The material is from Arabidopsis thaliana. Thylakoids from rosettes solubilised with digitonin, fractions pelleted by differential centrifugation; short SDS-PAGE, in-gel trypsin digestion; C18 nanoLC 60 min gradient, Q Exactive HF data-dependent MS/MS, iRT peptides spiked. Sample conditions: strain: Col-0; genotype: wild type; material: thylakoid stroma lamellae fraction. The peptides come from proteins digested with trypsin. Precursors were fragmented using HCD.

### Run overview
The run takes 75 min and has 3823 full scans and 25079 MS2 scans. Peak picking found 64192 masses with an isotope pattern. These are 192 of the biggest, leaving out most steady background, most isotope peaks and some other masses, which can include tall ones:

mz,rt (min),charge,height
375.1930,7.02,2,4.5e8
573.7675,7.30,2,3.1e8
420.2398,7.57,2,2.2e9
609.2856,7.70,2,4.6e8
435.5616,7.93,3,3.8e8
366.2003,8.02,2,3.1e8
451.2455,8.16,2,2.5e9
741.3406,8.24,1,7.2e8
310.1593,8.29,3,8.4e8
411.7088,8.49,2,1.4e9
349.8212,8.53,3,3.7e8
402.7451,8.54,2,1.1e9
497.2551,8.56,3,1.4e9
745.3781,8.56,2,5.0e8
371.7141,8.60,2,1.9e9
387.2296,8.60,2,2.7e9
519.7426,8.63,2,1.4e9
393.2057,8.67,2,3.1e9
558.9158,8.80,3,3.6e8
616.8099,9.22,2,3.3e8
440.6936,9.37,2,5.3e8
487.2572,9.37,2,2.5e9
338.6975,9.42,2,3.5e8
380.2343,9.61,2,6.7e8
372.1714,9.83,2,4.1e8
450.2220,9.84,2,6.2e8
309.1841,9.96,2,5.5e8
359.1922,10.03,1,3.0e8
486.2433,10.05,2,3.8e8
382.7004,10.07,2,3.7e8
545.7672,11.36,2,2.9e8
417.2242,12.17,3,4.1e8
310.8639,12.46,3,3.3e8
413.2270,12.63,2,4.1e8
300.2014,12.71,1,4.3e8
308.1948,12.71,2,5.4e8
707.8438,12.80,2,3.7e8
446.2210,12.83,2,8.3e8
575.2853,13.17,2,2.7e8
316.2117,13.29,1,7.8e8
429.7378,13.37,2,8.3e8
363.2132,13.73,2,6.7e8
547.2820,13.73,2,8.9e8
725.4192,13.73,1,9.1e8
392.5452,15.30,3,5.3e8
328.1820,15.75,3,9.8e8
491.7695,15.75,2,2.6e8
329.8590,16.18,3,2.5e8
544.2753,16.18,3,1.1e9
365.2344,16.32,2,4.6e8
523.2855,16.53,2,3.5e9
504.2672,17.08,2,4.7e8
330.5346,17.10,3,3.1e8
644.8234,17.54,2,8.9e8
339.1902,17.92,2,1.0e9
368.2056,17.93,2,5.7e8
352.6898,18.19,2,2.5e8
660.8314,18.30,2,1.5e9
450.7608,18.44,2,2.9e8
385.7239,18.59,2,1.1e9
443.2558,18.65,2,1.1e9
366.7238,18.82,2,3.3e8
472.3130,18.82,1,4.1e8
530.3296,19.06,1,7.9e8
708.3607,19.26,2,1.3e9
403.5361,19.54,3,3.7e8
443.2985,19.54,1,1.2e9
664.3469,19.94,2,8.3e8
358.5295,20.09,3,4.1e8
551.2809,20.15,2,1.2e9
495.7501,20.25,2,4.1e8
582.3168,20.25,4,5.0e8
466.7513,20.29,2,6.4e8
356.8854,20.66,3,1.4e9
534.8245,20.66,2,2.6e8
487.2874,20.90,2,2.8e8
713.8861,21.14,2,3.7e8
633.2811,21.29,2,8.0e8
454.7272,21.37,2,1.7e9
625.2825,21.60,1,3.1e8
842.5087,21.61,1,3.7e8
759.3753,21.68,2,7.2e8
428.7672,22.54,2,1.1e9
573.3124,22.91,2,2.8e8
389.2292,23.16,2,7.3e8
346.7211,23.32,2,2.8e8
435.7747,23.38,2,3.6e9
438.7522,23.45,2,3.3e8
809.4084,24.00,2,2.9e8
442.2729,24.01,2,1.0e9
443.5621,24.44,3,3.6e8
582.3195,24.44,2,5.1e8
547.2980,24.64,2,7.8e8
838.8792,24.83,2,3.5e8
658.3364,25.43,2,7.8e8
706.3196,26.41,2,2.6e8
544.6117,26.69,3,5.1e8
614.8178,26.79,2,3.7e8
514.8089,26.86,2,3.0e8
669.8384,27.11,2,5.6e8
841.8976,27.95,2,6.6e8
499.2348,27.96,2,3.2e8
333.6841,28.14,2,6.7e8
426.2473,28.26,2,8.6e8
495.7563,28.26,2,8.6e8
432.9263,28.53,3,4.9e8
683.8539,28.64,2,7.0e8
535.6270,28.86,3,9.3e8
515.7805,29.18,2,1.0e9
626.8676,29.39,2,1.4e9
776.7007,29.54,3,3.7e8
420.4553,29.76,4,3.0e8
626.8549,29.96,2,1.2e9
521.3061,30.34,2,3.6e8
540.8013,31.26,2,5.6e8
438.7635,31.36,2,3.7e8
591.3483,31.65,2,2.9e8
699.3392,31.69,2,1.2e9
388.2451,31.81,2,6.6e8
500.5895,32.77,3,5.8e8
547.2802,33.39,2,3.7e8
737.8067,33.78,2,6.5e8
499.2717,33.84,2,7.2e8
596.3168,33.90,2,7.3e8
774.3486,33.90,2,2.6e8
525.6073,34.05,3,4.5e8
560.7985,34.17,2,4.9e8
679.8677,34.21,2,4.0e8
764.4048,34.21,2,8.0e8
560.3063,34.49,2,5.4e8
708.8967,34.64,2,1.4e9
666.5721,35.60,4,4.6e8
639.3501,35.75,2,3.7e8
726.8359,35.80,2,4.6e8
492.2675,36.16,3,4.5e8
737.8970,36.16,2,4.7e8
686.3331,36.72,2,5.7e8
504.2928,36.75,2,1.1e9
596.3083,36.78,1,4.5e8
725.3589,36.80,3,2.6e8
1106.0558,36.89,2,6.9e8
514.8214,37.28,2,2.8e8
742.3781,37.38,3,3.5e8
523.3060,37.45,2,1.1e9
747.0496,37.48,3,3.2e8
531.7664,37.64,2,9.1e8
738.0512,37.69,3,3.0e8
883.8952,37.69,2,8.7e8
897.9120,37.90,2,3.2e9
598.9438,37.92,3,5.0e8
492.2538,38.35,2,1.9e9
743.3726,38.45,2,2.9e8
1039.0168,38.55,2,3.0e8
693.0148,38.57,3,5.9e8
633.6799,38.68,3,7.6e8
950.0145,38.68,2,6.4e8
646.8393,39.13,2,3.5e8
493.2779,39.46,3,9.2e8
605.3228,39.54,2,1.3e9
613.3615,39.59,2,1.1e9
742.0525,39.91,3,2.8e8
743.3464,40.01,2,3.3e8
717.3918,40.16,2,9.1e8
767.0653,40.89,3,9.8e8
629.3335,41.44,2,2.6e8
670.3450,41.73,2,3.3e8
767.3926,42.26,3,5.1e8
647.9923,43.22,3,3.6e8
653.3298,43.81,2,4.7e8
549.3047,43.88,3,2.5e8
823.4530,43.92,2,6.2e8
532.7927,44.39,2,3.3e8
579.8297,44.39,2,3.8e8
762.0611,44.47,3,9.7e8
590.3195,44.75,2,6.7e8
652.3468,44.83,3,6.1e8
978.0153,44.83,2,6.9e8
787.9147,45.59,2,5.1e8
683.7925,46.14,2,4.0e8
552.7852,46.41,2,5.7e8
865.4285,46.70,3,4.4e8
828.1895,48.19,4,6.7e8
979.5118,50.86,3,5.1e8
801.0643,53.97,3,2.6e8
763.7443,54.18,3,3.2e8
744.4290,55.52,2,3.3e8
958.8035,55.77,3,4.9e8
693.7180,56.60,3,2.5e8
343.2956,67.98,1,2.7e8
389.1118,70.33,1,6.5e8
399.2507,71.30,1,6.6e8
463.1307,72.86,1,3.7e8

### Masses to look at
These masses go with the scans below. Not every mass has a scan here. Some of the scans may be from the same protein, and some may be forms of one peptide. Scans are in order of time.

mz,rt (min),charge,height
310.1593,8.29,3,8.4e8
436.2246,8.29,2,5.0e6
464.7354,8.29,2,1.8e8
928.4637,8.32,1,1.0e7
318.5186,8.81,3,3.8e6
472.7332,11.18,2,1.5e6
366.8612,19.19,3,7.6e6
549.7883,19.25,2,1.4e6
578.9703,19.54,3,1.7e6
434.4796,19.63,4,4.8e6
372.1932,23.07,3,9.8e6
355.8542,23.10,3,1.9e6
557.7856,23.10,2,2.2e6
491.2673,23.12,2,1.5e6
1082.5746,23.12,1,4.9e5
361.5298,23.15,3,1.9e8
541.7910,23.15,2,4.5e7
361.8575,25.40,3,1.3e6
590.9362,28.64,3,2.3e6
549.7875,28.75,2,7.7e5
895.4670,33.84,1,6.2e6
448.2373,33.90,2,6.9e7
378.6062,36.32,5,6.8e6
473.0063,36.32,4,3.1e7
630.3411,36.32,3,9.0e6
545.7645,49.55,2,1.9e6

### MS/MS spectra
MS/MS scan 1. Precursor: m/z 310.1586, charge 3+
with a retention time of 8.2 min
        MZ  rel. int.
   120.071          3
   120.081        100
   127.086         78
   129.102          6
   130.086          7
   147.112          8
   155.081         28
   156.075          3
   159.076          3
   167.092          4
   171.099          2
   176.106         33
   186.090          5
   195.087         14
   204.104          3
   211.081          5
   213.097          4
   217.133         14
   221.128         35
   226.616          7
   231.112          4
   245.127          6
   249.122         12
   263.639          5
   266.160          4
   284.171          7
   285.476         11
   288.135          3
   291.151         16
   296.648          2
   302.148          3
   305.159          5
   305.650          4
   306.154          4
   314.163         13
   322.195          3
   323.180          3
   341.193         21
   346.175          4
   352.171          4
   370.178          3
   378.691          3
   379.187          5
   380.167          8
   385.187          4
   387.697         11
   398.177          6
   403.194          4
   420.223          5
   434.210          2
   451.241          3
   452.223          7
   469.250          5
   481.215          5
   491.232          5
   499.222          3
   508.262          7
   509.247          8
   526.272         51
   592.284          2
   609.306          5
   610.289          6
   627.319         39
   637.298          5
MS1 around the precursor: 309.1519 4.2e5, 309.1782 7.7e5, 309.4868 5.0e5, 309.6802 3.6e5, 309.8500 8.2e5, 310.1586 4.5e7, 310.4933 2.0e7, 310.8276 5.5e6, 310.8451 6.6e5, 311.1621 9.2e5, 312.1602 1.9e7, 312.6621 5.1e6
Fragment matches:
147.112: y1
284.171: y2
341.193: y3
171.099: y3(2+)
469.250: y4
526.272: y5
263.639: y5(2+)
627.319: y6
314.163: y6(2+)
387.697: y7(2+)
291.151: y8(3+)
155.081: b2
302.148: b3
403.194: b4
129.102: y1-H2O
130.086: y1-NH3
266.160: y2-H2O
323.180: y3-H2O
451.241: y4-H2O
452.223: y4-NH3
226.616: y4-NH3(2+)
509.247: y5-NH3
609.306: y6-H2O
610.289: y6-NH3
305.159: y6-H2O(2+)
305.650: y6-NH3(2+)
378.691: y7-H2O(2+)
379.187: y7-NH3(2+)
385.187: b4-H2O
127.086: a2
159.076: internal TG
167.092: internal GH-CO
195.087: internal GH
217.133: internal PF-CO
221.128: internal FT-CO
231.112: internal FT-H2O
245.127: internal PF
249.122: internal FT
346.175: internal PFT
380.167: internal GQGH
120.081: imm(F)
Best match: GPFTGQGHK - very strong, 99%
From: Photosystem I P700 chlorophyll a apoprotein A1 (psaA, P56766)

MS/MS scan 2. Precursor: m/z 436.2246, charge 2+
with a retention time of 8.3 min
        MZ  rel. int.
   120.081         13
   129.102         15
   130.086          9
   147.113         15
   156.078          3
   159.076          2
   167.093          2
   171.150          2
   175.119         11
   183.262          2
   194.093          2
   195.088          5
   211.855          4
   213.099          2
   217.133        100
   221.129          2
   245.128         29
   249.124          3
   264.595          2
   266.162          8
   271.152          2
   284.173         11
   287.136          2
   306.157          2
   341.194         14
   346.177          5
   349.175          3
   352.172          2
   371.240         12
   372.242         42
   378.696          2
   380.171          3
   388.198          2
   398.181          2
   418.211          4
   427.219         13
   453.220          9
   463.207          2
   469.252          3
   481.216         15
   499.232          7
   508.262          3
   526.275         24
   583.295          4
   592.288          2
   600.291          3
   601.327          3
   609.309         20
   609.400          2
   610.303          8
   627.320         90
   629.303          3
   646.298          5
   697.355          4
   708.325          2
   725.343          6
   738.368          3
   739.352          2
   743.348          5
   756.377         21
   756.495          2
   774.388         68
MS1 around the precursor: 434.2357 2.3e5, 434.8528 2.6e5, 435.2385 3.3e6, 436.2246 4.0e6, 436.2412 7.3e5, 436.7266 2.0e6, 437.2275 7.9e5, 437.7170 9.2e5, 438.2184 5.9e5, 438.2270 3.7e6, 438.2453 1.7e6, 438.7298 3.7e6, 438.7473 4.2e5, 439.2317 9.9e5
Against scan 1, this peptide measures about 57.02 Da lighter. The two peak together, so the shorter may have broken off the longer in the ion source. The peaks in common include that scan's y1, y2, y3, y4, y5 and y6. Shifted by that mass: scan 1's b3 to 245.128 (b2 here), b4 to 346.177 (b3 here).
Fragment matches:
147.113: y1
284.173: y2
341.194: y3
469.252: y4
526.275: y5
627.320: y6
774.388: y7
245.128: b2
346.177: b3
725.343: b7
129.102: y1-H2O
130.086: y1-NH3
266.162: y2-H2O
609.309: y6-H2O
610.303: y6-NH3
756.377: y7-H2O
378.696: y7-H2O(2+)
217.133: a2
427.219: p-H2O(2+)
159.076: internal TG
167.093: internal GH-CO
195.088: internal GH
221.129: internal FT-CO
249.124: internal FT
287.136: internal TGQ
380.171: internal GQGH
120.081: imm(F)
Best match: PFTGQGHK - very strong, 99%
From: Photosystem I P700 chlorophyll a apoprotein A1 (psaA, P56766)

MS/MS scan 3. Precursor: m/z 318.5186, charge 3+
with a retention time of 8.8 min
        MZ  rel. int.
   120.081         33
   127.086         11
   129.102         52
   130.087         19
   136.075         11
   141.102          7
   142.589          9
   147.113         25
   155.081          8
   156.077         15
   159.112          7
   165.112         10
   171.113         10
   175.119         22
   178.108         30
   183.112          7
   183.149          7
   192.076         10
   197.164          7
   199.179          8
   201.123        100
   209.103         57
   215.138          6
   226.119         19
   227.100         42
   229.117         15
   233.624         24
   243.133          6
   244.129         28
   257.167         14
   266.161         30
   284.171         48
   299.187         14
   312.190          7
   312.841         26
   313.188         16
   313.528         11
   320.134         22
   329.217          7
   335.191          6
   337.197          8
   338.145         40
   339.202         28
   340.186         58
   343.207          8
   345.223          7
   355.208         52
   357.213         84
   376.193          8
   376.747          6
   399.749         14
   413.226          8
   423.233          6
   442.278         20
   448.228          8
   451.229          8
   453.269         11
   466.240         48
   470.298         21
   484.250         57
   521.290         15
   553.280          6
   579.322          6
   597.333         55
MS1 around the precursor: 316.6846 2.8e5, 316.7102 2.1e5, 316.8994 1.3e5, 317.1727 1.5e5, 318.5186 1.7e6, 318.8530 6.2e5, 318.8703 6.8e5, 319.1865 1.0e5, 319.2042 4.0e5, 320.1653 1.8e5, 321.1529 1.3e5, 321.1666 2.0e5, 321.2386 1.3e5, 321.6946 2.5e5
Fragment matches:
147.113: y1
284.171: y2
142.589: y2(2+)
355.208: y3
178.108: y3(2+)
484.250: y4
597.333: y5
413.226: y7(2+)
244.129: b2
357.213: b3
470.298: b4
129.102: y1-H2O
130.087: y1-NH3
266.161: y2-H2O
337.197: y3-H2O
466.240: y4-H2O
233.624: y4-H2O(2+)
579.322: y5-H2O
226.119: b2-H2O
227.100: b2-NH3
339.202: b3-H2O
340.186: b3-NH3
453.269: b4-NH3
329.217: a3
312.841: p-NH3(3+)
201.123: internal DI-CO
209.103: internal AH
215.138: internal LE-CO
229.117: internal DI
243.133: internal LE
320.134: internal EAH-H2O
338.145: internal EAH
451.229: internal LEAH
Best match: KDILEAHK - very strong, 99%
From: Photosystem I P700 chlorophyll a apoprotein A1 (psaA, P56766)

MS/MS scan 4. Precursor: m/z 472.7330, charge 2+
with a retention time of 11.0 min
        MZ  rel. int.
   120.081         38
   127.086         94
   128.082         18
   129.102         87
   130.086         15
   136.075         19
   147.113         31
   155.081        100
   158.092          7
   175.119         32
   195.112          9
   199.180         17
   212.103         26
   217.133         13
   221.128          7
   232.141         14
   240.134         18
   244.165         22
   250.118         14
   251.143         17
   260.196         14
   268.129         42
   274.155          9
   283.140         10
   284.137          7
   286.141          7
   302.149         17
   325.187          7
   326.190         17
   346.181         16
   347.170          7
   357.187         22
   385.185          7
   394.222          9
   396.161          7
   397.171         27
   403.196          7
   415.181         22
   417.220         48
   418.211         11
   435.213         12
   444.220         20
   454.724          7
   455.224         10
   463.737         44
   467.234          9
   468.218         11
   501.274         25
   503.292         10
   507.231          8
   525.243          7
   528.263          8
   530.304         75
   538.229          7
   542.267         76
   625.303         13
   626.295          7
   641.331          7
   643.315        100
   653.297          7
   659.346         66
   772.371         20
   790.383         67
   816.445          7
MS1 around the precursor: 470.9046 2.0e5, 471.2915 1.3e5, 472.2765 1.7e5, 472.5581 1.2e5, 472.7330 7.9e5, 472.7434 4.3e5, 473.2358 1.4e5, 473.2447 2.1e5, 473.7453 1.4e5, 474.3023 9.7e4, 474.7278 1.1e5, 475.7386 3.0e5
Relative to scan 1, the neutral mass is about 16.00 Da heavier. The peaks in common include that scan's b2, b3, b4 and y1. Moved by the same mass: scan 1's y3 to 357.187, y5 to 542.267, y6 to 643.315.
Fragment matches:
147.113: y1
357.187: y3
542.267: y5
643.315: y6
790.383: y7
444.220: y8(2+)
155.081: b2
302.149: b3
403.196: b4
129.102: y1-H2O
130.086: y1-NH3
283.140: y2-NH3
467.234: y4-H2O
468.218: y4-NH3
525.243: y5-NH3
625.303: y6-H2O
772.371: y7-H2O
435.213: y8-H2O(2+)
284.137: b3-H2O
385.185: b4-H2O
127.086: a2
274.155: a3
396.161: internal GQGH(ox)
120.081: imm(F)
Best match: GPFTGQGH(ox)K - moderate, 75%; or something unlisted - very weak, 25%
From: Photosystem I P700 chlorophyll a apoprotein A1 (psaA, P56766), if the peptide is right

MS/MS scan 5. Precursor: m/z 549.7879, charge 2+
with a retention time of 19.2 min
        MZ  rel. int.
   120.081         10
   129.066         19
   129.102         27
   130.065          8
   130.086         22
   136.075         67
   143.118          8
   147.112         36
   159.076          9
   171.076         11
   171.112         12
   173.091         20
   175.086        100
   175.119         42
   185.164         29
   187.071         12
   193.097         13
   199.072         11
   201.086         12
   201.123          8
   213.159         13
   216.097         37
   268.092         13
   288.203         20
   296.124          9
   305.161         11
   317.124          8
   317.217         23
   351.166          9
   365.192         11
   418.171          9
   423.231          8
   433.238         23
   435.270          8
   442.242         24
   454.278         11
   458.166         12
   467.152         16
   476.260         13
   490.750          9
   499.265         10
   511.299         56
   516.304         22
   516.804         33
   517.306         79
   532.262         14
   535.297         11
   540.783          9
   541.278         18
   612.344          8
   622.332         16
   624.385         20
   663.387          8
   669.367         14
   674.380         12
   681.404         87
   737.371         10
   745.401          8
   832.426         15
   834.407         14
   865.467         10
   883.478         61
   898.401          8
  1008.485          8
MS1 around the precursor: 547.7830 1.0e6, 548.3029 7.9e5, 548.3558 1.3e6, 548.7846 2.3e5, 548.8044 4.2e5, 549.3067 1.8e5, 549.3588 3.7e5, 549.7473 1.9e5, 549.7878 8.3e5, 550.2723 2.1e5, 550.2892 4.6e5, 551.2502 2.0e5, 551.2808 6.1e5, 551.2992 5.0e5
Fragment matches:
147.112: y1
317.217: y3
454.278: y4
511.299: y5
624.385: y6
681.404: y7
883.478: y8
442.242: y8(2+)
499.265: y9(2+)
216.097: b2
418.171: b3
129.102: y1-H2O
130.086: y1-NH3
490.750: y9-NH3(2+)
199.072: b2-NH3
458.166: b4-NH3
540.783: p-H2O(2+)
541.278: p-NH3(2+)
365.192: internal GIGH
Best match: TNW(ox)GIGHGIK - strong, 90%
From: Photosystem I P700 chlorophyll a apoprotein A1 (psaA, P56766)

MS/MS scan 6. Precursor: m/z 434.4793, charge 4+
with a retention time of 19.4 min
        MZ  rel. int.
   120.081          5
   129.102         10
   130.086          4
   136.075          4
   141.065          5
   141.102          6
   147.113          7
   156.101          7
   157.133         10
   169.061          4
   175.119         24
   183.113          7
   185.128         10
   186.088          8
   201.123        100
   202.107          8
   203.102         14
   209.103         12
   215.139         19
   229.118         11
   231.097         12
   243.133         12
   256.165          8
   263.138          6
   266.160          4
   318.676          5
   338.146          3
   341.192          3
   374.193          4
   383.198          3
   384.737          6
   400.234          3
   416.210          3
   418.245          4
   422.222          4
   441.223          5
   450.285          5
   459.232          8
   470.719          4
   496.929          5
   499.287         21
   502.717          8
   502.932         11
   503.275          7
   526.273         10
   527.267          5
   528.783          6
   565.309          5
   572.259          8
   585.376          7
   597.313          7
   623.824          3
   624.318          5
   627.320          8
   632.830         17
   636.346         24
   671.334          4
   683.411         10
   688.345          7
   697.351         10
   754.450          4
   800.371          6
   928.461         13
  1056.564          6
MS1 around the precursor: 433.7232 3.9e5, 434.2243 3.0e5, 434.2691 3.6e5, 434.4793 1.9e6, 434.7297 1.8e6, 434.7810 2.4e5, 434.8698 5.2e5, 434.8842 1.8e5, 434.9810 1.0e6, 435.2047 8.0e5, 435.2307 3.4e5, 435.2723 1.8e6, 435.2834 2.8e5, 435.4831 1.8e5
Against scan 1, the neutral mass is about 806.43 Da heavier. Recurring here: that scan's y1, y3, y5 and y6.
Fragment matches:
147.113: y1
341.192: y3
526.273: y5
627.320: y6
928.461: y9
1056.564: y10
528.783: y10(2+)
597.313: y11(2+)
632.830: y12(2+)
422.222: y12(3+)
697.351: y13(2+)
502.932: y14(3+)
229.118: b2
129.102: y1-H2O
130.086: y1-NH3
266.160: y2-H2O
623.824: y12-H2O(2+)
624.318: y12-NH3(2+)
688.345: y13-H2O(2+)
201.123: a2
338.146: internal EAH
120.081: imm(F)
Best match: DILEAHKGPFTGQGHK - very strong, 99%
From: Photosystem I P700 chlorophyll a apoprotein A1 (psaA, P56766)

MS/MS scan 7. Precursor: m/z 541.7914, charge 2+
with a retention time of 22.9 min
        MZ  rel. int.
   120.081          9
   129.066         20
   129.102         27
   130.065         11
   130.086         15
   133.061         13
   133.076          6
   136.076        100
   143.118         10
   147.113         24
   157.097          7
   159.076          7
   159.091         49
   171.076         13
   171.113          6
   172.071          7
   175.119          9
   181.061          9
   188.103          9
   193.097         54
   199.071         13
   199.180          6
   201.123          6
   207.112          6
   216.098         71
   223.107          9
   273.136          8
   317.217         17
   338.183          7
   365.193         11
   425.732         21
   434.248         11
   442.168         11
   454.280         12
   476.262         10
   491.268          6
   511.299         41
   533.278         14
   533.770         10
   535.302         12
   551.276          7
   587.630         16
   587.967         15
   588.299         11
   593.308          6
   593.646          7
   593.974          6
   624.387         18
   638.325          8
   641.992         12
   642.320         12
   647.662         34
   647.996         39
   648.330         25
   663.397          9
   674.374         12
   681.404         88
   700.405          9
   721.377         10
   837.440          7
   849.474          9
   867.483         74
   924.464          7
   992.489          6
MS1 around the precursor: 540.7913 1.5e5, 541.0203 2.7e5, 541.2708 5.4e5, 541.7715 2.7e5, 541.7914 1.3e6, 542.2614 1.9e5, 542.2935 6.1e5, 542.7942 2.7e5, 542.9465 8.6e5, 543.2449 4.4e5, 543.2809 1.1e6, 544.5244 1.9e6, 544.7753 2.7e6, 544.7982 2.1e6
Compared with scan 5, this peptide measures about 15.99 Da lighter. Shared peaks include scan 5's b2, y1, y3, y4, y5, y6 and y7. Shifted by that mass, divided by the ion's charge: that scan's y8 to 867.483, y8(2+) to 434.248, y9(2+) to 491.268.
Fragment matches:
147.113: y1
317.217: y3
454.280: y4
511.299: y5
624.387: y6
681.404: y7
867.483: y8
434.248: y8(2+)
491.268: y9(2+)
216.098: b2
129.102: y1-H2O
130.086: y1-NH3
425.732: y8-NH3(2+)
199.071: b2-NH3
442.168: b4-NH3
188.103: a2
533.278: p-NH3(2+)
143.118: internal GI-CO
171.113: internal GI
365.193: internal GIGH
159.091: imm(W)
Best match: TNWGIGHGIK - very strong, 99%
From: Photosystem I P700 chlorophyll a apoprotein A1 (psaA, P56766)

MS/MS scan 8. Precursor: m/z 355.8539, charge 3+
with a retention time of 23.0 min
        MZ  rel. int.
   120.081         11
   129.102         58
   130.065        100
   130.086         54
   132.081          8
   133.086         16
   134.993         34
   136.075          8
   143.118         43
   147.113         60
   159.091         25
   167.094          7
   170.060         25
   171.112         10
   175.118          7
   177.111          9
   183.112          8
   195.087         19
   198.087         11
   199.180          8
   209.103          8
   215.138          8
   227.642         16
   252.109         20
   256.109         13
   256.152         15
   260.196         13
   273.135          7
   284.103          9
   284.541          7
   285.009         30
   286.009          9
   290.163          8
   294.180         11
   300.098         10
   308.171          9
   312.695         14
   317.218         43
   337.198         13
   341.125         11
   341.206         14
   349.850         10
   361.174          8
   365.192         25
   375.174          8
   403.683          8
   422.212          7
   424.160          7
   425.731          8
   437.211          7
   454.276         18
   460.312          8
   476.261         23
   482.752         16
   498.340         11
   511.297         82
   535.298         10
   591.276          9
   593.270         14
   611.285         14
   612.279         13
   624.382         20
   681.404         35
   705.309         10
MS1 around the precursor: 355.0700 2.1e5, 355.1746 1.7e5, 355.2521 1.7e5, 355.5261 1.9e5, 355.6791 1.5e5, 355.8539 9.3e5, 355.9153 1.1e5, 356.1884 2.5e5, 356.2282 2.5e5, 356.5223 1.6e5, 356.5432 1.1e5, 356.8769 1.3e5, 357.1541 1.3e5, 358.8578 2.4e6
Fragment matches:
147.113: y1
260.196: y2
317.218: y3
454.276: y4
227.642: y4(2+)
511.297: y5
256.152: y5(2+)
624.382: y6
312.695: y6(2+)
681.404: y7
341.206: y7(2+)
482.752: y9(2+)
612.279: b6
375.174: b7(2+)
403.683: b8(2+)
129.102: y1-H2O
130.086: y1-NH3
425.731: y8-NH3(2+)
424.160: b4-H2O
349.850: p-H2O(3+)
143.118: internal GI-CO
167.094: internal GH-CO
171.112: internal GI
195.087: internal GH
252.109: internal GHG
256.109: internal N(-nh3)W-CO
284.103: internal N(-nh3)W
308.171: internal IGH
341.125: internal N(-nh3)WG
365.192: internal GIGH
159.091: imm(W)
Best match: TN(-nh3)WGIGHGIK - weak, 50%; or something unlisted - weak, 50%
From: Photosystem I P700 chlorophyll a apoprotein A1 (psaA, P56766), if the peptide is right

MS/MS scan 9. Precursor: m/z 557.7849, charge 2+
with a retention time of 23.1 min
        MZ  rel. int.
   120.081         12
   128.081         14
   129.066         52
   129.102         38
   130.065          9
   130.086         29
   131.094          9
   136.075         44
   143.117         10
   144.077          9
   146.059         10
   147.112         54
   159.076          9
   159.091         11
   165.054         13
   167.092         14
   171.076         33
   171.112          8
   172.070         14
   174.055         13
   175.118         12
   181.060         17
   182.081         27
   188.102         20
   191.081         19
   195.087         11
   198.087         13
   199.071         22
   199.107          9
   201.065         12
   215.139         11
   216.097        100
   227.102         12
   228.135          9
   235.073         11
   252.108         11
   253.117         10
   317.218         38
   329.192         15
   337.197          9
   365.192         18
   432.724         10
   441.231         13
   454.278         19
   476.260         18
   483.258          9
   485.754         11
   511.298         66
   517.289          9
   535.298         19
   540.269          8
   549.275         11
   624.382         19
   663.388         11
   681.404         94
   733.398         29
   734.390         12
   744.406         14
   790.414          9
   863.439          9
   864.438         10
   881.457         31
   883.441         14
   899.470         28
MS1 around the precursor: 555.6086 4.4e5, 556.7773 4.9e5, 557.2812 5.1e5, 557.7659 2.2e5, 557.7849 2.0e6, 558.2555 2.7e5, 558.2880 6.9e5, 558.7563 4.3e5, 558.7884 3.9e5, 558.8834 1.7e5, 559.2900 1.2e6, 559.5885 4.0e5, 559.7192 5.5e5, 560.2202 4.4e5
Relative to scan 7, this peptide measures about 31.99 Da heavier. The peaks in common include that scan's b2, y1, y3, y4, y5, y6 and y7. Moved by the same mass: that scan's y8 to 899.470.
Fragment matches:
147.112: y1
317.218: y3
454.278: y4
511.298: y5
624.382: y6
681.404: y7
899.470: y8
216.097: b2
129.102: y1-H2O
130.086: y1-NH3
198.087: b2-H2O
199.071: b2-NH3
188.102: a2
549.275: p-NH3(2+)
143.117: internal GI-CO
167.092: internal GH-CO
171.112: internal GI
195.087: internal GH
228.135: internal GIG
252.108: internal GHG
365.192: internal GIGH
159.091: imm(W)
Best match: TNW(diox)GIGHGIK - strong, 90%
From: Photosystem I P700 chlorophyll a apoprotein A1 (psaA, P56766)

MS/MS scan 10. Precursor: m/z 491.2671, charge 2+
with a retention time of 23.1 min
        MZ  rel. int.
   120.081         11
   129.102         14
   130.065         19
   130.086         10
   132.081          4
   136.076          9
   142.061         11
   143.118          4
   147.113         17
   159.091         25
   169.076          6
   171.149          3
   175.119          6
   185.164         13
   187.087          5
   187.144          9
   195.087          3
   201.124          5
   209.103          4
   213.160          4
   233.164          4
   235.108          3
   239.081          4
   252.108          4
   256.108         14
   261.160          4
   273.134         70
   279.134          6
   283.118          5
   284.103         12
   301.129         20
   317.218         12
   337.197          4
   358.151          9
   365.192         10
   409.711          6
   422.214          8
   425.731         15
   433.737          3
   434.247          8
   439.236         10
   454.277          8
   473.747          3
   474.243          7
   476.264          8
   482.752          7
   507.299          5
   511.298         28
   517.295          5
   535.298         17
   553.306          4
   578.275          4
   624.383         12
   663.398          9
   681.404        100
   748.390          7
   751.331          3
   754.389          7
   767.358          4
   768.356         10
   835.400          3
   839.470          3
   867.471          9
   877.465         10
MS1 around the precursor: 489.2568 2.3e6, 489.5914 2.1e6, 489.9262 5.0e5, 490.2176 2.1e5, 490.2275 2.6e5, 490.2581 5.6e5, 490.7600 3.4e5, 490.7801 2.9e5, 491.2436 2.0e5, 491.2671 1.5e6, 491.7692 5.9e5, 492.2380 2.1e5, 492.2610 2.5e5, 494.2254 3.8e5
Relative to scan 7, this peptide measures about 101.05 Da lighter. The two peak together, so the shorter may have broken off the longer in the ion source. The peaks in common include that scan's y1, y3, y4, y5, y6, y7 and y8(2+).
Fragment matches:
147.113: y1
317.218: y3
454.277: y4
511.298: y5
624.383: y6
681.404: y7
434.247: y8(2+)
301.129: b2
358.151: b3
129.102: y1-H2O
130.086: y1-NH3
425.731: y8-NH3(2+)
283.118: b2-H2O
284.103: b2-NH3
273.134: a2
482.752: p-NH3(2+)
195.087: internal GH
252.108: internal GHG
365.192: internal GIGH
159.091: imm(W)
Best match: NWGIGHGIK - very strong, 99%
From: Photosystem I P700 chlorophyll a apoprotein A1 (psaA, P56766)

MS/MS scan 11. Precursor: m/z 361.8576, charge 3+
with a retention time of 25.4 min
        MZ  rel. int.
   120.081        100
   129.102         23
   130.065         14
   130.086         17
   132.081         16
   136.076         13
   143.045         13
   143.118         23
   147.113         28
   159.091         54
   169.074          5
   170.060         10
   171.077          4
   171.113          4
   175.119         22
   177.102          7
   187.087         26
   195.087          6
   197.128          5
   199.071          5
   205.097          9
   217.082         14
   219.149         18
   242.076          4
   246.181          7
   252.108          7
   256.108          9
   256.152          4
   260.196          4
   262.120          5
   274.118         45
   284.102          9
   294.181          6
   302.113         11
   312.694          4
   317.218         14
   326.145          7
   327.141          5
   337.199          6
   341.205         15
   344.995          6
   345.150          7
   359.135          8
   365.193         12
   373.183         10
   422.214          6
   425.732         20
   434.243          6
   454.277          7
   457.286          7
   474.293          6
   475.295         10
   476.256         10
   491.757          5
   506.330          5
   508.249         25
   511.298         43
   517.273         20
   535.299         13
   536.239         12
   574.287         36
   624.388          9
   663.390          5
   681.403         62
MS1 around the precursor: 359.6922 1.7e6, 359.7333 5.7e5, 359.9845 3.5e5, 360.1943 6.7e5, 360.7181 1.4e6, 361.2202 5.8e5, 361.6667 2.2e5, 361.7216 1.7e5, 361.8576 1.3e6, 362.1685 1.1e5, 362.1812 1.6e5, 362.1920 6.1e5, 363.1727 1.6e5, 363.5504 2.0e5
Against scan 7, this peptide measures about 0.98 Da heavier. The peaks in common include scan 7's y1, y3, y4, y5, y6, y7 and y8(2+). Moved by the same mass, divided by the ion's charge: scan 7's b2 to 217.082, y9(2+) to 491.757.
Fragment matches:
147.113: y1
260.196: y2
317.218: y3
454.277: y4
511.298: y5
256.152: y5(2+)
624.388: y6
312.694: y6(2+)
681.403: y7
341.205: y7(2+)
434.243: y8(2+)
491.757: y9(2+)
217.082: b2
129.102: y1-H2O
130.086: y1-NH3
425.732: y8-NH3(2+)
199.071: b2-H2O
252.108: internal GHG
359.135: internal N(deam)WG
365.193: internal GIGH
159.091: imm(W)
Best match: TN(deam)WGIGHGIK - very strong, 99%
From: Photosystem I P700 chlorophyll a apoprotein A1 (psaA, P56766)

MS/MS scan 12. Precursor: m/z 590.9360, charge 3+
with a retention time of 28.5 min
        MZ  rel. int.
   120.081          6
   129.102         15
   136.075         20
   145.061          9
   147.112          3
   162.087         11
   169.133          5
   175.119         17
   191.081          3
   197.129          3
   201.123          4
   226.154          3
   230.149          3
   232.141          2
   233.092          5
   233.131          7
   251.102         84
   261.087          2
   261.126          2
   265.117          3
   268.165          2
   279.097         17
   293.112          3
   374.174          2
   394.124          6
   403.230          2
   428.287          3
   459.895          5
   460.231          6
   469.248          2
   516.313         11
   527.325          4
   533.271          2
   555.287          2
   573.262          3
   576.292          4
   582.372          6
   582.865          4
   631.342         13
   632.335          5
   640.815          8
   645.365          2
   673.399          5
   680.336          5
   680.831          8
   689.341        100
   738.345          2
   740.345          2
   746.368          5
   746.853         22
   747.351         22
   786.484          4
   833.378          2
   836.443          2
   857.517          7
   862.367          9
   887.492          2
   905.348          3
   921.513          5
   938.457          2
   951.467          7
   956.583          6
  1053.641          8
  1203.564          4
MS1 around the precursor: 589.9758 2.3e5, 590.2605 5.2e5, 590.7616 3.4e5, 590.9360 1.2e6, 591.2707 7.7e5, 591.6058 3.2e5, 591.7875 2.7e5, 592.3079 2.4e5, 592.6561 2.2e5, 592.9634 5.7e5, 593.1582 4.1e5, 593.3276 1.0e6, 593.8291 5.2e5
Fragment matches:
175.119: y1
403.230: y3
516.313: y4
631.342: y5
746.368: y6
533.271: y8(2+)
640.815: y10(2+)
689.341: y11(2+)
459.895: y11(3+)
746.853: y12(2+)
279.097: b2
394.124: b3
862.367: b7
680.336: y11-H2O(2+)
680.831: y11-NH3(2+)
738.345: y12-NH3(2+)
261.087: b2-H2O
251.102: a2
469.248: internal PTNR
136.075: imm(Y)
460.231: y11(3+) 13C
747.351: y12(2+) 13C
Best match: DYDPTNRYN(deam)DLLDR - very strong, 99%
From: Photosystem I P700 chlorophyll a apoprotein A1 (psaA, P56766)

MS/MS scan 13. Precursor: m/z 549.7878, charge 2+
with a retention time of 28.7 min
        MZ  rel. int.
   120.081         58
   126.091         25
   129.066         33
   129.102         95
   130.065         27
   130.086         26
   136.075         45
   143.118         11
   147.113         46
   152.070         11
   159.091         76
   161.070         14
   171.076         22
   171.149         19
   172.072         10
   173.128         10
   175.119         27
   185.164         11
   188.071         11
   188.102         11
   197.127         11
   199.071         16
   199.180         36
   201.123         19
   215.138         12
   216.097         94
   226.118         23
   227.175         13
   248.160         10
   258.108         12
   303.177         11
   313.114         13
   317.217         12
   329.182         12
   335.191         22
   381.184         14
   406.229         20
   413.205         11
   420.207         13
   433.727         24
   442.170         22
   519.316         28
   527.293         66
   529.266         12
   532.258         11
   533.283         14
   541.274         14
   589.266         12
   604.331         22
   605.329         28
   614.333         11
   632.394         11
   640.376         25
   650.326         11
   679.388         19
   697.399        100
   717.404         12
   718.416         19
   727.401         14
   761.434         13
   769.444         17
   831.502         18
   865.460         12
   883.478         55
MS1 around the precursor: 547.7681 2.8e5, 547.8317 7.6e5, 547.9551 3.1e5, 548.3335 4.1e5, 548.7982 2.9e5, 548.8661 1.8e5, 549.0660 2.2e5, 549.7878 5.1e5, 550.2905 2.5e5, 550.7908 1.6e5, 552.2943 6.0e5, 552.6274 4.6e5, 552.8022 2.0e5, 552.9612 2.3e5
Same precursor as scan 5, but 10 min later. A modification may sit on another residue here, which would move the fragments between the two sites. The peaks in common include that scan's b2, y1, y3 and y8.
Fragment matches:
147.113: y1
317.217: y3
527.293: y5
640.376: y6
697.399: y7
883.478: y8
216.097: b2
129.102: y1-H2O
130.086: y1-NH3
433.727: y8-NH3(2+)
199.071: b2-NH3
442.170: b4-NH3
188.102: a2
541.274: p-NH3(2+)
381.184: internal GIGH(ox)
159.091: imm(W)
Best match: TNWGIGH(ox)GIK - moderate, 75%; or something unlisted - very weak, 25%
From: Photosystem I P700 chlorophyll a apoprotein A1 (psaA, P56766), if the peptide is right

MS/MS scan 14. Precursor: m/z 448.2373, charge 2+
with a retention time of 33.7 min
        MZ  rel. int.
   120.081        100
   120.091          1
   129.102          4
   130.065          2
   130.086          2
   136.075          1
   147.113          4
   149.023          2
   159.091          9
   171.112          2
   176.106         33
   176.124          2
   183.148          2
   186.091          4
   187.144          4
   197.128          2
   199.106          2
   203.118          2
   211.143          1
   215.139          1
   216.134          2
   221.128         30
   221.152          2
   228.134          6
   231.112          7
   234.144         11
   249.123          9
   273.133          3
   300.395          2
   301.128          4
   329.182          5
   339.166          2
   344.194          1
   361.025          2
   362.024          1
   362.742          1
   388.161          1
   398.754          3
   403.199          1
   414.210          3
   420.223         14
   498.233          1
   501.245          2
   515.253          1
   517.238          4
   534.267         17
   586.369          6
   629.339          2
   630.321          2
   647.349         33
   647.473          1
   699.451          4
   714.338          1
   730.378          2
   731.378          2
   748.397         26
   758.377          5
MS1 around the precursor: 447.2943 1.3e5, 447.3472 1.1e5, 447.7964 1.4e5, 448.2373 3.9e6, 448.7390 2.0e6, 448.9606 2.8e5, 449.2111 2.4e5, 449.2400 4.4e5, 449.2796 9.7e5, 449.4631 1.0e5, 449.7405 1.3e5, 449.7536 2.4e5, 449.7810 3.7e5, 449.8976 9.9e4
Fragment matches:
147.113: y1
234.144: y2
420.223: y3
534.267: y4
647.349: y5
748.397: y6
249.123: b2
129.102: y1-H2O
130.086: y1-NH3
216.134: y2-H2O
403.199: y3-NH3
517.238: y4-NH3
629.339: y5-H2O
630.321: y5-NH3
731.378: y6-NH3
231.112: b2-H2O
344.194: b3-H2O
221.128: a2
187.144: internal TL-CO
197.128: internal TL-H2O
215.139: internal TL
228.134: internal LN
273.133: internal NW-CO
301.128: internal NW
329.182: internal TLN
388.161: internal NWS
414.210: internal LNW
501.245: internal LNWS
120.081: imm(F)
159.091: imm(W)
Best match: FTLNWSK - very strong, 99%
From: Photosystem I P700 chlorophyll a apoprotein A1 (psaA, P56766)

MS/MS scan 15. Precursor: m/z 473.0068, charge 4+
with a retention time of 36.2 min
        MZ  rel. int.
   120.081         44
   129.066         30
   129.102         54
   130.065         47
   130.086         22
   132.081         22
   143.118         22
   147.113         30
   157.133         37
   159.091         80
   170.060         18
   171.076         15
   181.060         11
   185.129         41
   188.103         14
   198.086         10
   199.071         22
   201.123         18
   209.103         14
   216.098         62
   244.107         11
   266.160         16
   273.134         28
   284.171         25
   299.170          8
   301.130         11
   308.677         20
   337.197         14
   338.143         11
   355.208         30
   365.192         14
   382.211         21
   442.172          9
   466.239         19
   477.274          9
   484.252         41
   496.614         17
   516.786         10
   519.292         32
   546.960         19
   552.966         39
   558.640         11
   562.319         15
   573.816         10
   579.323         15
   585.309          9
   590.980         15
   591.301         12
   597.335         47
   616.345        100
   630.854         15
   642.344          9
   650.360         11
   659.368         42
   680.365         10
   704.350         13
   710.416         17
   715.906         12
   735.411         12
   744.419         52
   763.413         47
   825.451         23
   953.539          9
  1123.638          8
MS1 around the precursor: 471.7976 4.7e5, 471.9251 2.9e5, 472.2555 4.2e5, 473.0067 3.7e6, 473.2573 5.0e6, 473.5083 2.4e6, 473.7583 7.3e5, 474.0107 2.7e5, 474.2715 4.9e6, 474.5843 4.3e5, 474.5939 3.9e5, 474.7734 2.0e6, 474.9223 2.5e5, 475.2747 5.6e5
Relative to scan 7, the neutral mass is about 806.43 Da heavier. The peaks in common include scan 7's b2 and y1. Moved by the same mass: scan 7's y3 to 1123.638 (y10 here).
Fragment matches:
147.113: y1
284.171: y2
355.208: y3
484.252: y4
597.335: y5
299.170: y5(2+)
710.416: y6
825.451: y7
953.539: y8
477.274: y8(2+)
1123.638: y10
562.319: y10(2+)
630.854: y11(2+)
659.368: y12(2+)
715.906: y13(2+)
744.419: y14(2+)
496.614: y14(3+)
558.640: y15(3+)
216.098: b2
129.102: y1-H2O
130.086: y1-NH3
266.160: y2-H2O
337.197: y3-H2O
466.239: y4-H2O
579.323: y5-H2O
650.360: y12-H2O(2+)
735.411: y14-H2O(2+)
198.086: b2-H2O
199.071: b2-NH3
442.172: b4-NH3
188.103: a2
209.103: internal AH
244.107: internal WG
273.134: internal NW-CO
301.130: internal NW
338.143: internal EAH
365.192: internal GIGH
159.091: imm(W)
Best match: TNWGIGHGIKDILEAHK - very strong, 99%
From: Photosystem I P700 chlorophyll a apoprotein A1 (psaA, P56766)

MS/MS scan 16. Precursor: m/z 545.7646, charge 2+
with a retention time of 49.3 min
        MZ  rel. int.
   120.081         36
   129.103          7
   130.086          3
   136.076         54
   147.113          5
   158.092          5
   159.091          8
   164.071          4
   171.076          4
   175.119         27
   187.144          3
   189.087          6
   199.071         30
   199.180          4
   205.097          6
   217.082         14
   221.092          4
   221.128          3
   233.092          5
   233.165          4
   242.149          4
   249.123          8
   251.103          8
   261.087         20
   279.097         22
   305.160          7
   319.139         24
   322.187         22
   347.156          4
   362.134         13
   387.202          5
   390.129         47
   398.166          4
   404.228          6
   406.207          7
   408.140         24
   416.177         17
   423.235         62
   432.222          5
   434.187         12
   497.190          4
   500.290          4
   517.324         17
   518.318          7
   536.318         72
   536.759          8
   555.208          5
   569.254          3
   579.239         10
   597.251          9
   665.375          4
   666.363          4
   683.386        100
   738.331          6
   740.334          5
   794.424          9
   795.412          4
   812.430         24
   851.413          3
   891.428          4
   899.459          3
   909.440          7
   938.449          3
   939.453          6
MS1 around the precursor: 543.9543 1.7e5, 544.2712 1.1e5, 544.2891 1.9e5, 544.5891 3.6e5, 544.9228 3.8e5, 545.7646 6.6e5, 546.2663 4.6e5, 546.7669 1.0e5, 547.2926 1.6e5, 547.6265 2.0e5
Fragment matches:
175.119: y1
322.187: y2
423.235: y3
536.318: y4
683.386: y5
812.430: y6
899.459: y7
279.097: b2
408.140: b3
555.208: b4
158.092: y1-NH3
305.160: y2-NH3
406.207: y3-NH3
665.375: y5-H2O
666.363: y5-NH3
794.424: y6-H2O
261.087: b2-H2O
390.129: b3-H2O
164.071: a1
251.103: a2
536.759: p-H2O(2+)
189.087: internal SE-CO
199.071: internal SE-H2O
217.082: internal SE
221.128: internal TF-CO
249.123: internal TF
120.081: imm(F)
136.076: imm(Y)
Best match: (fo)-YSEFLTFR - moderate, 75%; or YS(fo)EFLTFR - very weak, 10%
From: Photosystem I P700 chlorophyll a apoprotein A1 (psaA, P56766)

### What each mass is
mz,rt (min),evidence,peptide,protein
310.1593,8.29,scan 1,GPFTGQGHK,psaA
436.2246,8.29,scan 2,PFTGQGHK,psaA
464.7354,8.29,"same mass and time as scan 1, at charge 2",GPFTGQGHK,psaA
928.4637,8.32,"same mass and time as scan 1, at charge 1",GPFTGQGHK,psaA
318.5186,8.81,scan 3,KDILEAHK,psaA
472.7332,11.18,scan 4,GPFTGQGH(ox)K (uncertain),"psaA, if the peptide is right"
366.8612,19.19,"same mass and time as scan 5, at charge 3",TNW(ox)GIGHGIK,psaA
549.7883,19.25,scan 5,TNW(ox)GIGHGIK,psaA
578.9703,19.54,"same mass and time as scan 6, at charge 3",DILEAHKGPFTGQGHK,psaA
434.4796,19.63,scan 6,DILEAHKGPFTGQGHK,psaA
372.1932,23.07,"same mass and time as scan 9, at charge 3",TNW(diox)GIGHGIK,psaA
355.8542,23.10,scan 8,TN(-nh3)WGIGHGIK (only a guess),"psaA, if the peptide is right"
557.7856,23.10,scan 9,TNW(diox)GIGHGIK,psaA
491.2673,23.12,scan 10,NWGIGHGIK,psaA
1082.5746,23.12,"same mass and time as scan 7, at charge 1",TNWGIGHGIK,psaA
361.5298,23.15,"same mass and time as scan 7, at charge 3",TNWGIGHGIK,psaA
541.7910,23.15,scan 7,TNWGIGHGIK,psaA
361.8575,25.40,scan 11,TN(deam)WGIGHGIK,psaA
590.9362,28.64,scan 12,DYDPTNRYN(deam)DLLDR,psaA
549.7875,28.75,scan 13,TNWGIGH(ox)GIK (uncertain),"psaA, if the peptide is right"
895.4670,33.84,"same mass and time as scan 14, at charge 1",FTLNWSK,psaA
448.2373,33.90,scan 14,FTLNWSK,psaA
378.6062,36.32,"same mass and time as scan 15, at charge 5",TNWGIGHGIKDILEAHK,psaA
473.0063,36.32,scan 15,TNWGIGHGIKDILEAHK,psaA
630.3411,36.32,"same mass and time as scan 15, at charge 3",TNWGIGHGIKDILEAHK,psaA
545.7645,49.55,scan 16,(fo)-YSEFLTFR (site uncertain),psaA

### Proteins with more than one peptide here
- Scans 1, 2, 3, 5, 6, 7, 9, 10, 11, 12, 14, 15 and 16: 10 peptides of Photosystem I P700 chlorophyll a apoprotein A1 (psaA, P56766). These scans cover residues 262-276, 311-336 and 413-426 of its 750 residues. Scans 4, 8 and 13 may belong here too.